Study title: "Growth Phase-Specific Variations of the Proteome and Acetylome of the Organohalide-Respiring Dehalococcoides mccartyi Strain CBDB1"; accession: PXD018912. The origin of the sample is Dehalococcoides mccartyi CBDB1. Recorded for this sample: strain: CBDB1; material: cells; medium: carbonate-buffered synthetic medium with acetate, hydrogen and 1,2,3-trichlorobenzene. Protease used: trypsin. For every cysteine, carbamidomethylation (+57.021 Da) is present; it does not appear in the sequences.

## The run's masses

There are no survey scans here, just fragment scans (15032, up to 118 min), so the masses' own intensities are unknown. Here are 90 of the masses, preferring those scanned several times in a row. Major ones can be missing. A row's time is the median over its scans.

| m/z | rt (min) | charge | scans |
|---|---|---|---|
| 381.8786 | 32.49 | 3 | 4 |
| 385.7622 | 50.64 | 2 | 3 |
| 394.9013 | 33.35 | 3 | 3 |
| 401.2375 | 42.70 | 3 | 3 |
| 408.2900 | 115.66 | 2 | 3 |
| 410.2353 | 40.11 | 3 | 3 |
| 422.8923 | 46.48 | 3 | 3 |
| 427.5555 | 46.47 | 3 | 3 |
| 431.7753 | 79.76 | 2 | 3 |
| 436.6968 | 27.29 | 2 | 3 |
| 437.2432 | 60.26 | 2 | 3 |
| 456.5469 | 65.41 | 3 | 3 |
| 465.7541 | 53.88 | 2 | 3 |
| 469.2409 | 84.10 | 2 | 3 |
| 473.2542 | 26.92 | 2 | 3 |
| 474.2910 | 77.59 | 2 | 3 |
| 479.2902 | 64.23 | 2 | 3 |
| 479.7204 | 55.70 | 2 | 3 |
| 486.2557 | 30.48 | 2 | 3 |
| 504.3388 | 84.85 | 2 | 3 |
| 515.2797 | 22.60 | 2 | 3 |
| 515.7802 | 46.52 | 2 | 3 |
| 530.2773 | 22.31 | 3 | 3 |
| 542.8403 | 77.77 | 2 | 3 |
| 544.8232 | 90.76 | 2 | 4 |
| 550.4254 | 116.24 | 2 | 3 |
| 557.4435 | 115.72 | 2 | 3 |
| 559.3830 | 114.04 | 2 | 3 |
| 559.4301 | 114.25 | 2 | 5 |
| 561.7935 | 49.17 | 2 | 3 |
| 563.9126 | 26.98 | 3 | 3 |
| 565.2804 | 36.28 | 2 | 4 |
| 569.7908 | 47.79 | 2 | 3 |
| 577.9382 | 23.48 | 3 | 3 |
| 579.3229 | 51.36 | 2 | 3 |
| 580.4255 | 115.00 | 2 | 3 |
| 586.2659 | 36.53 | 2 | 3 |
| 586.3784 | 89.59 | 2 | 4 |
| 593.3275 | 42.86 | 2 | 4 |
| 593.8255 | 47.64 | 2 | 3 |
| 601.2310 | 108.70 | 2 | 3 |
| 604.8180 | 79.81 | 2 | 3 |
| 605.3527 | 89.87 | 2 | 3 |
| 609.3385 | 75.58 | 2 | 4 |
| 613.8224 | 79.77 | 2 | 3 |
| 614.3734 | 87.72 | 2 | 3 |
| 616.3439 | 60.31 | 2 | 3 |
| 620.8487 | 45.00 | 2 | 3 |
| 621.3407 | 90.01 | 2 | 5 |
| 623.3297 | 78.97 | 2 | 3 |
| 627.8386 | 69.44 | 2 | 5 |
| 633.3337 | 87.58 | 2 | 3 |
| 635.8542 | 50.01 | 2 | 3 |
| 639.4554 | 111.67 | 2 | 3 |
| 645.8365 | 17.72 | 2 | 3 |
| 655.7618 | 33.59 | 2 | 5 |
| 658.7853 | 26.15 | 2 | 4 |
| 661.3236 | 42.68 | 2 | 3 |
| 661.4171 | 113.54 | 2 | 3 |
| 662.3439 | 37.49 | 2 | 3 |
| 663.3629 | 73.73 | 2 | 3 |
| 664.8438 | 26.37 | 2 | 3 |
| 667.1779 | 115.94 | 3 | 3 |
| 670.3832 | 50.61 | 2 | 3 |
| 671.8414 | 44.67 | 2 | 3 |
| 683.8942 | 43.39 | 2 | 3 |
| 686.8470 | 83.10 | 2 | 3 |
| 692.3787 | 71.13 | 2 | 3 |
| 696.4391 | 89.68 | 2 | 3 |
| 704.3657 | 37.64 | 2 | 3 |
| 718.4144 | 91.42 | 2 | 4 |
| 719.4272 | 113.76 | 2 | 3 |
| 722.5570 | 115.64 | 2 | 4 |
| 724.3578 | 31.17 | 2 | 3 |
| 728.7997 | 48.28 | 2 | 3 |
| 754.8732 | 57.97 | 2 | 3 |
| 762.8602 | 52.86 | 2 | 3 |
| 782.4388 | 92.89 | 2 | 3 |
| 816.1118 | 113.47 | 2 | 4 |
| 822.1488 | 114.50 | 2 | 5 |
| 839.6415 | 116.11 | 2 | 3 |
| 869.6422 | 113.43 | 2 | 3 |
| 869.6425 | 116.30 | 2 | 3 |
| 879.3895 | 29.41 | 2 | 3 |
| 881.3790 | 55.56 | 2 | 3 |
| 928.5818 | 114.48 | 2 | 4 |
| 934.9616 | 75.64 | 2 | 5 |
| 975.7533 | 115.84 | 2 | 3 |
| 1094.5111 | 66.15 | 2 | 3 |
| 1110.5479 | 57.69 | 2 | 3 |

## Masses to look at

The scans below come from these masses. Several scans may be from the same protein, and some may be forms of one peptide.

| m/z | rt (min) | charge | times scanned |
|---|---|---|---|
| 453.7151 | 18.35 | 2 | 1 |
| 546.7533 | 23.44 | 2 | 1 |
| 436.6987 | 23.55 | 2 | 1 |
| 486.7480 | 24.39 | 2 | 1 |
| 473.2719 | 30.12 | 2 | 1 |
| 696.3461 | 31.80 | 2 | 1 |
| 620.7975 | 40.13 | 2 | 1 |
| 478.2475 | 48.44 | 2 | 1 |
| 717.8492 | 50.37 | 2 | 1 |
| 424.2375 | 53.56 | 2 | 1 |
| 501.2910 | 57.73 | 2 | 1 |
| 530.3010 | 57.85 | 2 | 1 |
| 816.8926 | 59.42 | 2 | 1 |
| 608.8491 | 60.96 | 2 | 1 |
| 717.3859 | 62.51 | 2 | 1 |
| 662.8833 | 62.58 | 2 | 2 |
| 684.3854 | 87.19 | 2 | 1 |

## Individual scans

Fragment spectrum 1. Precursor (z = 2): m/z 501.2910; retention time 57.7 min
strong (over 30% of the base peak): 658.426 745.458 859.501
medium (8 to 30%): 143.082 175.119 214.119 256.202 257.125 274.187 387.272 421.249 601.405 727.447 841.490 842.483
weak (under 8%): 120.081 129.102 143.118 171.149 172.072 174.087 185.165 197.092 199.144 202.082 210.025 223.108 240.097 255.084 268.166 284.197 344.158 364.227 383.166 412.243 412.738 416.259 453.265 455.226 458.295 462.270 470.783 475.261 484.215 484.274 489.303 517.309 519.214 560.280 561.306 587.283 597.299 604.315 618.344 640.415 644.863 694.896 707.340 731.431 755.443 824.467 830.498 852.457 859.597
Assignment: unidentified

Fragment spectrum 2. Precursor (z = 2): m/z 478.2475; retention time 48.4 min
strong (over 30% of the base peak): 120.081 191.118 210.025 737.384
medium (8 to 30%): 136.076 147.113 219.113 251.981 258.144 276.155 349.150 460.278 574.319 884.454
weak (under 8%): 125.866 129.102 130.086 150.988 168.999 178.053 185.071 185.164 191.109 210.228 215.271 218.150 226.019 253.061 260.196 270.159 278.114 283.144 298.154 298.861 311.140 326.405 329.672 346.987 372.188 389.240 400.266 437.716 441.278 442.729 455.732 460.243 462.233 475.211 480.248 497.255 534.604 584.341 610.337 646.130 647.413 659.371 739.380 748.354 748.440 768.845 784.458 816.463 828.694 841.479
Assignment: AFYNALEK
Certainty: 99%
Lower-ranked matches: none in contention
From: AIR synthase domain protein (cbdbA1684, A0A916KNP5)
Peaks accounted for: {"120.081": "imm(F)", "129.102": "y1-H2O", "130.086": "y1-NH3", "136.076": "imm(Y)", "147.113": "y1", "191.118": "a2", "219.113": "b2", "258.144": "y2-H2O", "276.155": "y2", "278.114": "int. YN", "283.144": "int. FY-CO", "311.140": "int. FY", "349.150": "int. YNA", "389.240": "y3", "442.729": "y7^2+", "460.278": "y4", "462.233": "int. YNAL", "574.319": "y5", "737.384": "y6", "884.454": "y7"}

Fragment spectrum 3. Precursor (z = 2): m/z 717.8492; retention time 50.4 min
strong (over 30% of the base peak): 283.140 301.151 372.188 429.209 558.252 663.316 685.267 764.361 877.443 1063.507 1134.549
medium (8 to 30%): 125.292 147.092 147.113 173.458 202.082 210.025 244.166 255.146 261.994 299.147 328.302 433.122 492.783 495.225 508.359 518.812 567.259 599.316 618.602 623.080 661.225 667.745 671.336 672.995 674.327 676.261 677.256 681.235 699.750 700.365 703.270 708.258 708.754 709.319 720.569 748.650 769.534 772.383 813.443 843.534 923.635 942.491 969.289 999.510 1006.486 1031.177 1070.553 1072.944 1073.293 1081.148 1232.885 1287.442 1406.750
Assignment: [Carbamyl]-ASVAGEITPAGSGM[Oxidation]K
Certainty: 90%
Lower-ranked matches: none in contention
From: AIR synthase domain protein (cbdbA1684, A0A916KNP5)
Peaks accounted for: {"147.113": "y1", "202.082": "b2", "283.140": "b3-H2O", "301.151": "b3", "372.188": "b4", "429.209": "b5", "495.225": "y5", "558.252": "b6", "599.316": "y7-CH4SO", "663.316": "y7", "671.336": "b7", "700.365": "y8-CH4SO", "764.361": "y8", "772.383": "b8", "813.443": "y9-CH4SO", "877.443": "y9", "942.491": "y10-CH4SO", "999.510": "y11-CH4SO", "1006.486": "y10", "1063.507": "y11", "1070.553": "y12-CH4SO", "1134.549": "y12"}

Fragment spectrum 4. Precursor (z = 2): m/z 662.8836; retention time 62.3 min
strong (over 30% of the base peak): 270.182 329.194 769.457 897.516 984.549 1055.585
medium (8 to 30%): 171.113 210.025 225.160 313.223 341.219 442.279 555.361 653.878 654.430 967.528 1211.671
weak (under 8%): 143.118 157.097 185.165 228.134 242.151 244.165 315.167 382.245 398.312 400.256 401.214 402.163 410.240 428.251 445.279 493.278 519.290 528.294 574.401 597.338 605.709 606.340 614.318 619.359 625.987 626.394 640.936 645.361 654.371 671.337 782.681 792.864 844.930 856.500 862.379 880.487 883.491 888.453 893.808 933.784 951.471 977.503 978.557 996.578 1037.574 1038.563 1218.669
Assignment: LGVASQDVLIGPR
Certainty: 99%
Lower-ranked matches: none in contention
From: AIR synthase domain protein (cbdbA1684, A0A916KNP5)
Peaks accounted for: {"143.118": "a2", "157.097": "int. GV", "171.113": "b2", "228.134": "int. GVA", "270.182": "b3", "313.223": "a4", "315.167": "int. GVAS", "329.194": "y3", "341.219": "b4", "400.256": "a5", "402.163": "int. ASQD", "410.240": "b5-H2O", "428.251": "b5", "442.279": "y4", "519.290": "y10-H2O^2+", "528.294": "y10^2+", "555.361": "y5", "597.338": "y12-H2O^2+", "606.340": "y12^2+", "653.878": "parent-H2O^2+", "654.371": "parent-NH3^2+", "654.430": "y6", "671.337": "b7", "769.457": "y7", "880.487": "y8-NH3", "883.491": "b9", "897.516": "y8", "967.528": "y9-NH3", "978.557": "b10-H2O", "984.549": "y9", "996.578": "b10", "1037.574": "y10-H2O", "1038.563": "y10-NH3", "1055.585": "y10", "1211.671": "y12"}

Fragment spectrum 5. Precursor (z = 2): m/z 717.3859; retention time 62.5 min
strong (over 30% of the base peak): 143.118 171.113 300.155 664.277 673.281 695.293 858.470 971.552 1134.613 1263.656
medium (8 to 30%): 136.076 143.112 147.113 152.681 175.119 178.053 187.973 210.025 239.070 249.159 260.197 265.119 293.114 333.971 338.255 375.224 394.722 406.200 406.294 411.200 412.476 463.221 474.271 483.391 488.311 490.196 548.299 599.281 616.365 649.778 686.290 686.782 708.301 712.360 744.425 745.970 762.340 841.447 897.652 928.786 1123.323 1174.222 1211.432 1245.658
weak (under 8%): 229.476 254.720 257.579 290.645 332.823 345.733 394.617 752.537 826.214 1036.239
Assignment: AVEYLNQQLDIK
Certainty: 99%
Lower-ranked matches: none in contention
From: Trk system potassium uptake protein TrkA (cbdbA37, A0A916KL77)
Peaks accounted for: {"136.076": "imm(Y)", "143.118": "a2", "147.113": "y1", "171.113": "b2", "260.197": "y2", "265.119": "int. EY-CO", "293.114": "int. EY", "300.155": "b3", "375.224": "y3", "406.200": "int. EYL", "463.221": "b4", "488.311": "y4", "616.365": "y5", "744.425": "y6", "841.447": "y7-NH3", "858.470": "y7", "971.552": "y8", "1134.613": "y9", "1245.658": "y10-H2O", "1263.656": "y10"}

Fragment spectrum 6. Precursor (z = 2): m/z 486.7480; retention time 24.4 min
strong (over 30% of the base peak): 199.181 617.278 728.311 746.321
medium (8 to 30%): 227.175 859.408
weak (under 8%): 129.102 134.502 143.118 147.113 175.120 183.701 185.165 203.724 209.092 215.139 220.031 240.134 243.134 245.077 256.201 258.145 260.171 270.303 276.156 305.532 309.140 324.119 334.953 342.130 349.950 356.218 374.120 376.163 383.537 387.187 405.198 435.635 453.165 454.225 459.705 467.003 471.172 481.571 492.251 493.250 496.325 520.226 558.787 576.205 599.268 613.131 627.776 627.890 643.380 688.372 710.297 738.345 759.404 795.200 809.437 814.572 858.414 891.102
Assignment: LIEPDEEK
Certainty: 99%
Lower-ranked matches: none in contention
From: Trk system potassium uptake protein TrkA (cbdbA37, A0A916KL77)
Peaks accounted for: {"129.102": "y1-H2O", "147.113": "y1", "199.181": "a2", "215.139": "int. IE-CO", "227.175": "b2", "243.134": "int. IE", "245.077": "int. DE", "258.145": "y2-H2O", "276.156": "y2", "309.140": "y5^2+", "324.119": "int. EPD-H2O", "342.130": "int. EPD", "356.218": "b3", "374.120": "int. DEE", "387.187": "y3-H2O", "405.198": "y3", "471.172": "int. EPDE", "520.226": "y4", "599.268": "y5-H2O", "617.278": "y5", "728.311": "y6-H2O", "746.321": "y6", "859.408": "y7"}

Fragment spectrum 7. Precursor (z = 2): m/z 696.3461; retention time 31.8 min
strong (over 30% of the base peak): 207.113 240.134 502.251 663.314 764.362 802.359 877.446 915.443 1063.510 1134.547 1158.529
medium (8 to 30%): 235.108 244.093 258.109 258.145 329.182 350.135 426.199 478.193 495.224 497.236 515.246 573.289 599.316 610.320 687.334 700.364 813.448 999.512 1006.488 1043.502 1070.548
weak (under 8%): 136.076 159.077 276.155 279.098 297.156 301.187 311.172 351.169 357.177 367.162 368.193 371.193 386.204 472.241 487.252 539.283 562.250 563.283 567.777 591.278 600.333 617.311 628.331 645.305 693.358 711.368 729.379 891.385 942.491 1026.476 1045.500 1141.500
Relative to scan 3, this peptide measures about 43.01 Da lighter. The peaks in common include that scan's y5, y7, y8, y9, y10, y11 and y12. Moved by the same mass: that scan's b2 to 159.077, b3 to 258.145, b4 to 329.182, b5 to 386.204, b6 to 515.246.
Assignment: ASVAGEITPAGSGM[Oxidation]K
Certainty: 99%
Lower-ranked matches: none in contention
From: AIR synthase domain protein (cbdbA1684, A0A916KNP5)
Peaks accounted for: {"159.077": "b2", "240.134": "b3-H2O", "258.109": "int. AGE", "258.145": "b3", "301.187": "a4", "311.172": "b4-H2O", "329.182": "b4", "351.169": "y3", "357.177": "int. VAGE", "368.193": "b5-H2O", "371.193": "int. AGEI", "386.204": "b5", "478.193": "y5-NH3", "487.252": "a6", "495.224": "y5", "497.236": "b6-H2O", "515.246": "b6", "567.777": "y12^2+", "599.316": "y7-CH4SO", "600.333": "a7", "610.320": "b7-H2O", "617.311": "y13^2+", "628.331": "b7", "645.305": "y7-H2O", "663.314": "y7", "687.334": "parent-H2O^2+", "700.364": "y8-CH4SO", "711.368": "b8-H2O", "729.379": "b8", "764.362": "y8", "813.448": "y9-CH4SO", "877.446": "y9", "942.491": "y10-CH4SO", "999.512": "y11-CH4SO", "1006.488": "y10", "1045.500": "y11-H2O", "1063.510": "y11", "1070.548": "y12-CH4SO", "1134.547": "y12"}

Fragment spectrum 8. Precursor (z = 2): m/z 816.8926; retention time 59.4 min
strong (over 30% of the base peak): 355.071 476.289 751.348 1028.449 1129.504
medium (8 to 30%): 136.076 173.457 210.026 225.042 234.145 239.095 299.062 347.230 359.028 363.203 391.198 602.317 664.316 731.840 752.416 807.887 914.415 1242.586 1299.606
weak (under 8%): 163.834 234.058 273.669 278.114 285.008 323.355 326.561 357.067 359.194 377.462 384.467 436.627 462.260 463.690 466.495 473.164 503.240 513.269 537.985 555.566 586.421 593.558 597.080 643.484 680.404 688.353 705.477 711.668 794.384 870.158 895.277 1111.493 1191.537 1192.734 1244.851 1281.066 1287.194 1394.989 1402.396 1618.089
Assignment: LGYGITNYSSDDISK
Certainty: 99%
Lower-ranked matches: none in contention
From: Glutamate 5-kinase (proB, Q3ZYI5)
Peaks accounted for: {"136.076": "imm(Y)", "234.145": "y2", "278.114": "int. NY", "347.230": "y3", "363.203": "a4", "391.198": "b4", "462.260": "y4", "664.316": "y6", "731.840": "y13^2+", "751.348": "y7", "807.887": "parent-H2O^2+", "914.415": "y8", "1028.449": "y9", "1111.493": "y10-H2O", "1129.504": "y10", "1242.586": "y11", "1299.606": "y12"}

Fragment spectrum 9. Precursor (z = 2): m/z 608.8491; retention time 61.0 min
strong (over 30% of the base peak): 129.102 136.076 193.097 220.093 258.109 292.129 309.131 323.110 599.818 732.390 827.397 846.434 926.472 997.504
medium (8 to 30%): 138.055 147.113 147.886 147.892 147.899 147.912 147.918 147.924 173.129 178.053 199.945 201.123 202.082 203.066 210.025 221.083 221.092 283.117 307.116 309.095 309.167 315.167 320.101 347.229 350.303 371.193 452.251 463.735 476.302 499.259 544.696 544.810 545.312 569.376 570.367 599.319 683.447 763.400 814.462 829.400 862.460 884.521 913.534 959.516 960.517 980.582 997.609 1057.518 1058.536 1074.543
Assignment: LKSQLLNSLNS
Certainty: 70%
Lower-ranked matches: none in contention
From: Methylglyoxal synthase (mgsA, A0A916KLK1), if the peptide is right
Peaks accounted for: {"202.082": "y2-H2O", "203.066": "y2-NH3", "220.093": "y2", "315.167": "y3-H2O", "570.367": "b5", "683.447": "b6", "884.521": "b8", "980.582": "b9-NH3", "997.609": "b9"}

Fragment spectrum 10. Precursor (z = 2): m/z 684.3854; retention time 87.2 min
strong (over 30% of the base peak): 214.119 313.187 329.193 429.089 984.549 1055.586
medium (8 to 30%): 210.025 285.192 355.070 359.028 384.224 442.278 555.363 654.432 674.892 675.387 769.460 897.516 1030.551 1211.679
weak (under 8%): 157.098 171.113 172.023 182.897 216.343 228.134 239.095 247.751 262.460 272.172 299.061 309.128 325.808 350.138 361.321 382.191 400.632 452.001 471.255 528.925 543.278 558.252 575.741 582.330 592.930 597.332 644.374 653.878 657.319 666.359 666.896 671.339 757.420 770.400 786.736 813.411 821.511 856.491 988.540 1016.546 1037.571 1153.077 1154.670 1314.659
Against scan 4, this peptide measures about 43.00 Da heavier. The peaks in common include scan 4's y4, y5, y6, y7, y8, y9, y10 and y12. Moved by the same mass: scan 4's b2 to 214.119, b3 to 313.187, b4 to 384.224, b5 to 471.255.
Assignment: [Carbamyl]-LGVASQDVLIGPR
Certainty: 90%
Lower-ranked matches: none in contention
From: AIR synthase domain protein (cbdbA1684, A0A916KNP5)
Peaks accounted for: {"157.098": "b1", "171.113": "int. VA", "214.119": "b2", "228.134": "int. GVA", "272.172": "y2", "285.192": "a3", "313.187": "b3", "329.193": "y3", "384.224": "b4", "442.278": "y4", "471.255": "b5", "555.363": "y5", "597.332": "y12-H2O^2+", "654.432": "y6", "675.387": "parent-H2O^2+", "769.460": "y7", "813.411": "b8", "897.516": "y8", "984.549": "y9", "1037.571": "y10-H2O", "1055.586": "y10", "1211.679": "y12"}

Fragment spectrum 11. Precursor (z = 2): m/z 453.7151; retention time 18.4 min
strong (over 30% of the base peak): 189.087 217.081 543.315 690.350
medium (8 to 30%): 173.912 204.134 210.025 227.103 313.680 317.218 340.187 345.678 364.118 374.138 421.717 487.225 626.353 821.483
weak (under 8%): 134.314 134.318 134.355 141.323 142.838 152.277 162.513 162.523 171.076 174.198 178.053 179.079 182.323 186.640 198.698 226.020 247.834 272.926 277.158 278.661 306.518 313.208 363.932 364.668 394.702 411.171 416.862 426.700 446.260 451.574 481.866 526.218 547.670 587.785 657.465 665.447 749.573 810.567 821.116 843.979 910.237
Assignment: SEM[Oxidation]PEIGK
Certainty: 99%
Lower-ranked matches: none in contention
From: AIR synthase domain protein (cbdbA1684, A0A916KNP5)
Peaks accounted for: {"189.087": "a2", "204.134": "y2", "217.081": "b2", "227.103": "int. PE", "313.680": "y6-CH4SO^2+", "317.218": "y3", "340.187": "int. PEI", "345.678": "y6^2+", "364.118": "b3", "374.138": "int. EM[Oxidation]P", "421.717": "parent-CH4SO^2+", "446.260": "y4", "487.225": "int. M[Oxidation]PEI", "543.315": "y5", "626.353": "y6-CH4SO", "690.350": "y6"}

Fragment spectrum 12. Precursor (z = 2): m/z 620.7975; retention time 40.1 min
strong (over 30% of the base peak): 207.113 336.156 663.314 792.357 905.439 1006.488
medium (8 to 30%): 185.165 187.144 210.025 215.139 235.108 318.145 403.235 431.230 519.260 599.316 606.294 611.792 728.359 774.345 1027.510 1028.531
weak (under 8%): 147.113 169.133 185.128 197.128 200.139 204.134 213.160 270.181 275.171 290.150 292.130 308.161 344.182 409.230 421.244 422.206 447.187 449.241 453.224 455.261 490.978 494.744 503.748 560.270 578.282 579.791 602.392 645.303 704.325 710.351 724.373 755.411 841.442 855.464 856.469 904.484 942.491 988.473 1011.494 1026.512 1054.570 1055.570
Assignment: SFTIEGSPM[Oxidation]AGK
Certainty: 99%
Lower-ranked matches: none in contention
From: Trk system potassium uptake protein TrkA (cbdbA37, A0A916KL77)
Peaks accounted for: {"147.113": "y1", "187.144": "int. TI-CO", "197.128": "int. TI-H2O", "204.134": "y2", "207.113": "a2", "215.139": "int. TI", "235.108": "b2", "275.171": "y3", "308.161": "a3", "318.145": "b3-H2O", "336.156": "b3", "344.182": "int. TIE", "421.244": "a4", "422.206": "y4", "431.230": "b4-H2O", "449.241": "b4", "453.224": "y9^2+", "455.261": "y5-CH4SO", "494.744": "y10-H2O^2+", "503.748": "y10^2+", "519.260": "y5", "560.270": "b5-H2O", "578.282": "b5", "599.316": "y7-CH4SO", "606.294": "y6", "611.792": "parent-H2O^2+", "645.303": "y7-H2O", "663.314": "y7", "704.325": "b7-H2O", "728.359": "y8-CH4SO", "774.345": "y8-H2O", "792.357": "y8", "841.442": "y9-CH4SO", "905.439": "y9", "942.491": "y10-CH4SO", "988.473": "y10-H2O", "1006.488": "y10"}

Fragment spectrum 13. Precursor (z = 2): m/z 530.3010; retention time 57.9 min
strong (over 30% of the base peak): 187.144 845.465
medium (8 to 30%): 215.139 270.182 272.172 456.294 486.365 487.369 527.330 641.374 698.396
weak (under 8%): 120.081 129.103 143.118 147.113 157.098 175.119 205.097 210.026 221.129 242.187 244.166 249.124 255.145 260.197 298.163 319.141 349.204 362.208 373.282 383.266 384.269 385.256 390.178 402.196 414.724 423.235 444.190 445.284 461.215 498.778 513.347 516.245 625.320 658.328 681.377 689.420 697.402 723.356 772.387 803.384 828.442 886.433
Assignment: TIFGNAAIPR
Certainty: 99%
Lower-ranked matches: none in contention
From: Trk system potassium uptake protein TrkA (cbdbA37, A0A916KL77)
Peaks accounted for: {"120.081": "imm(F)", "175.119": "y1", "187.144": "a2", "205.097": "int. FG", "215.139": "b2", "255.145": "y2-NH3", "272.172": "y2", "319.141": "int. FGN", "362.208": "b3", "385.256": "y3", "390.178": "int. FGNA", "414.724": "y8-NH3^2+", "423.235": "y8^2+", "456.294": "y4", "516.245": "b5-NH3", "527.330": "y5", "641.374": "y6", "698.396": "y7", "828.442": "y8-NH3", "845.465": "y8"}

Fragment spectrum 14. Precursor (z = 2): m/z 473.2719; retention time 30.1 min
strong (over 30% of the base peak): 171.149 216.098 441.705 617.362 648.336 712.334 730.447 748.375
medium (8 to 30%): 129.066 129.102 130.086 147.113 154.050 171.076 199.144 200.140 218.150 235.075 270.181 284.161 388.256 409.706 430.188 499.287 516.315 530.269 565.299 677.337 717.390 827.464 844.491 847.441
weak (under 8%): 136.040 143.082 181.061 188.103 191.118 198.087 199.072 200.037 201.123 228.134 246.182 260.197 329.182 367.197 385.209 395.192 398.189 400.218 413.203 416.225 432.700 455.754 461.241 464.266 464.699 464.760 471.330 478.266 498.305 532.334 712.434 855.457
Assignment: TNLTQGLAK
Certainty: 50%
Lower-ranked matches: TNLTQGIAK (prob. 50%)
Mass alone cannot separate the I and L versions.
From: tRNA threonylcarbamoyladenosine biosynthesis protein TsaE (cbdbA346, A0A916NY11)
Peaks accounted for, assuming the first: {"129.102": "y1-H2O", "130.086": "y1-NH3", "147.113": "y1", "188.103": "a2", "198.087": "b2-H2O", "199.072": "b2-NH3", "200.140": "y2-H2O", "201.123": "y2-NH3", "216.098": "b2", "218.150": "y2", "329.182": "b3", "388.256": "y4", "400.218": "int. LTQG", "413.203": "b4-NH3", "464.266": "parent-H2O^2+", "464.760": "parent-NH3^2+", "499.287": "y5-NH3", "516.315": "y5", "617.362": "y6", "712.434": "y7-H2O", "730.447": "y7", "827.464": "y8-NH3", "844.491": "y8"}
Apparently also in the isolation window: VVAFNGSPR/2 at m/z 473.76, with b2 199.144, b3 270.181, y4 416.225, y5 530.269, y6 677.337, y7 748.375, y8 847.441

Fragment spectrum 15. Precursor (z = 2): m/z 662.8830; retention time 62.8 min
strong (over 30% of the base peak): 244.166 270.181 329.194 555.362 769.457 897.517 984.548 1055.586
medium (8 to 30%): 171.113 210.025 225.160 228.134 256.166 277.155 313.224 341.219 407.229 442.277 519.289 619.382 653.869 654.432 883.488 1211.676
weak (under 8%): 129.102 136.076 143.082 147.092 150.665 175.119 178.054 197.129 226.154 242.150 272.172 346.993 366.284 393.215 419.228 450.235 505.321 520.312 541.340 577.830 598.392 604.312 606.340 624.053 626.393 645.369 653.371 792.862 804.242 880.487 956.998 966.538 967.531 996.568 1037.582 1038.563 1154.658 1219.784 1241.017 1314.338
The same precursor as scan 4. Recurring here: scan 4's y5, y6, y7, y8, y9, y10, y12 and y12^2+.
Assignment: LGVASQDVLIGPR
Certainty: 99%
Lower-ranked matches: none in contention
From: AIR synthase domain protein (cbdbA1684, A0A916KNP5)
Peaks accounted for: {"171.113": "b2", "175.119": "y1", "228.134": "int. GVA", "270.181": "b3", "272.172": "y2", "313.224": "a4", "329.194": "y3", "341.219": "b4", "442.277": "y4", "519.289": "y10-H2O^2+", "555.362": "y5", "577.830": "y11^2+", "606.340": "y12^2+", "654.432": "y6", "769.457": "y7", "880.487": "y8-NH3", "883.488": "b9", "897.517": "y8", "966.538": "y9-H2O", "984.548": "y9", "996.568": "b10", "1037.582": "y10-H2O", "1038.563": "y10-NH3", "1055.586": "y10", "1154.658": "y11", "1211.676": "y12"}

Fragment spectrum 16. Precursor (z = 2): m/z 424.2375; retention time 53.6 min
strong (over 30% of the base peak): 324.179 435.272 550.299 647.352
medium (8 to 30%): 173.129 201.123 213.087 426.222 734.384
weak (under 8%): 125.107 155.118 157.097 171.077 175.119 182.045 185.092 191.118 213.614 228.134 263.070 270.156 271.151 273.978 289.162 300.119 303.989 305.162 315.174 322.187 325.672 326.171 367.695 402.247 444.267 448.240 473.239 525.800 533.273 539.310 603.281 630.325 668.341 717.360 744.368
Assignment: ISPDIFR
Certainty: 99%
Lower-ranked matches: none in contention
From: AIR synthase domain protein (cbdbA1684, A0A916KNP5)
Peaks accounted for: {"157.097": "int. SP-CO", "173.129": "a2", "175.119": "y1", "185.092": "int. SP", "201.123": "b2", "213.087": "int. PD", "300.119": "int. SPD", "305.162": "y2-NH3", "315.174": "y5-H2O^2+", "322.187": "y2", "324.179": "y5^2+", "326.171": "int. PDI", "367.695": "y6^2+", "435.272": "y3", "473.239": "int. PDIF", "533.273": "y4-NH3", "550.299": "y4", "630.325": "y5-NH3", "647.352": "y5", "717.360": "y6-NH3", "734.384": "y6"}

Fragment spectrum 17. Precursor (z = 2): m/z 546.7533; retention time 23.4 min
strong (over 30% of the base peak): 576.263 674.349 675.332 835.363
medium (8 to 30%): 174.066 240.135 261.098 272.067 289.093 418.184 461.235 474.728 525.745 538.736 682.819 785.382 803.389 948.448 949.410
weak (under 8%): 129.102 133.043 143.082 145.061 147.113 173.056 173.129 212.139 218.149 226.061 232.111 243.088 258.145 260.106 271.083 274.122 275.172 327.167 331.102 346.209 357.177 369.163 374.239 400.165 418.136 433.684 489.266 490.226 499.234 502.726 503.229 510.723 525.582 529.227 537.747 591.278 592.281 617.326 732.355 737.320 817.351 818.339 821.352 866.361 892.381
Assignment: GSICVDDGAAK
Certainty: 99%
Lower-ranked matches: none in contention
From: Glutamate 5-kinase (proB, Q3ZYI5)
Peaks accounted for: {"129.102": "y1-H2O", "133.043": "imm(C(cam))", "143.082": "int. AA", "145.061": "b2", "147.113": "y1", "173.056": "int. DG", "218.149": "y2", "232.111": "int. CV-CO", "240.135": "b3-H2O", "258.145": "b3", "260.106": "int. CV", "274.122": "int. IC", "346.209": "y4", "400.165": "b4-H2O", "418.184": "y8^2+", "461.235": "y5", "474.728": "y9^2+", "499.234": "b5-H2O", "537.747": "parent-H2O^2+", "576.263": "y6", "675.332": "y7", "817.351": "y8-H2O", "818.339": "y8-NH3", "835.363": "y8", "948.448": "y9"}

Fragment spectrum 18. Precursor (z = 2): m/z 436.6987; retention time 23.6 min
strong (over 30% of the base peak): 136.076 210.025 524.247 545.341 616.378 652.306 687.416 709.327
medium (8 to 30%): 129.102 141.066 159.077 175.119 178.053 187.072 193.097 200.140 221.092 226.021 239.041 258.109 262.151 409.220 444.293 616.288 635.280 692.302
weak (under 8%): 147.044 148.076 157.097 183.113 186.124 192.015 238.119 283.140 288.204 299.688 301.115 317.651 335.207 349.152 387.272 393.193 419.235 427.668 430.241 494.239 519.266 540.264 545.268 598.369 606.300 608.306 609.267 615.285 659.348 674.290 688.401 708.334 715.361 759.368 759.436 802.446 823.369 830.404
Assignment: YGQDFSR
Certainty: 99%
Lower-ranked matches: none in contention
From: AIR synthase domain protein (cbdbA1684, A0A916KNP5)
Peaks accounted for: {"136.076": "imm(Y)", "175.119": "y1", "193.097": "a2", "221.092": "b2", "262.151": "y2", "301.115": "int. GQD", "317.651": "y5-H2O^2+", "349.152": "b3", "409.220": "y3", "524.247": "y4", "635.280": "y5-NH3", "652.306": "y5", "692.302": "y6-NH3", "709.327": "y6"}
Apparently also in the isolation window: ADAATGVIR/2 at m/z 437.24, with b2 187.072, b3 258.109, y2 288.204, y3 387.272, y4 444.293, y5 545.341, y6 616.378, y7 687.416, y8 802.446

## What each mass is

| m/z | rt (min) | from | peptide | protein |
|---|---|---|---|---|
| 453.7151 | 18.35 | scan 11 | SEM[Oxidation]PEIGK | AIR synthase domain protein (A0A916KNP5) |
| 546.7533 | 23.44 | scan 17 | GSICVDDGAAK | proB |
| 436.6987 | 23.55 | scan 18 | YGQDFSR | AIR synthase domain protein (A0A916KNP5) |
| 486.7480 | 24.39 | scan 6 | LIEPDEEK | cbdbA37 |
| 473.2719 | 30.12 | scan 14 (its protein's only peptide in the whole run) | TNLTQGLAK (I or L uncertain) | cbdbA346 (rests on one peptide) |
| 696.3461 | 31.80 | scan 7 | ASVAGEITPAGSGM[Oxidation]K | AIR synthase domain protein (A0A916KNP5) |
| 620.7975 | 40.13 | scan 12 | SFTIEGSPM[Oxidation]AGK | cbdbA37 |
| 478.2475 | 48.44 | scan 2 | AFYNALEK | AIR synthase domain protein (A0A916KNP5) |
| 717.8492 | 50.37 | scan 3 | [Carbamyl]-ASVAGEITPAGSGM[Oxidation]K | AIR synthase domain protein (A0A916KNP5) |
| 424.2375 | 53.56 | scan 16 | ISPDIFR | AIR synthase domain protein (A0A916KNP5) |
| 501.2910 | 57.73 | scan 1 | unlabelled | - |
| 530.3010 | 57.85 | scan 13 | TIFGNAAIPR | cbdbA37 |
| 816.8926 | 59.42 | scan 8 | LGYGITNYSSDDISK | proB |
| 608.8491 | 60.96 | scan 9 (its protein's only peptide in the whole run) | LKSQLLNSLNS (uncertain) | mgsA, if the peptide is right (rests on one peptide) |
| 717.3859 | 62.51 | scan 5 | AVEYLNQQLDIK | cbdbA37 |
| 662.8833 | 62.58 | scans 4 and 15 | LGVASQDVLIGPR | AIR synthase domain protein (A0A916KNP5) |
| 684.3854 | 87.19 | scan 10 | [Carbamyl]-LGVASQDVLIGPR | AIR synthase domain protein (A0A916KNP5) |

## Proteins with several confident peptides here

- Scans 2, 3, 4, 7, 10, 11, 15, 16 and 18: 6 peptides of AIR synthase domain protein (cbdbA1684, A0A916KNP5). These scans cover residues 2-16, 23-35, 191-197, 307-321 and 342-349 of its 357 residues.
- Scans 5, 6, 12 and 13: 4 peptides of Trk system potassium uptake protein TrkA (cbdbA37, A0A916KL77). These scans cover residues 35-56, 166-177 and 265-272 of its 454 residues.
- Scans 8 and 17: 2 peptides of Glutamate 5-kinase (proB, Q3ZYI5). These scans cover residues 282-292 and 329-343 of its 373 residues.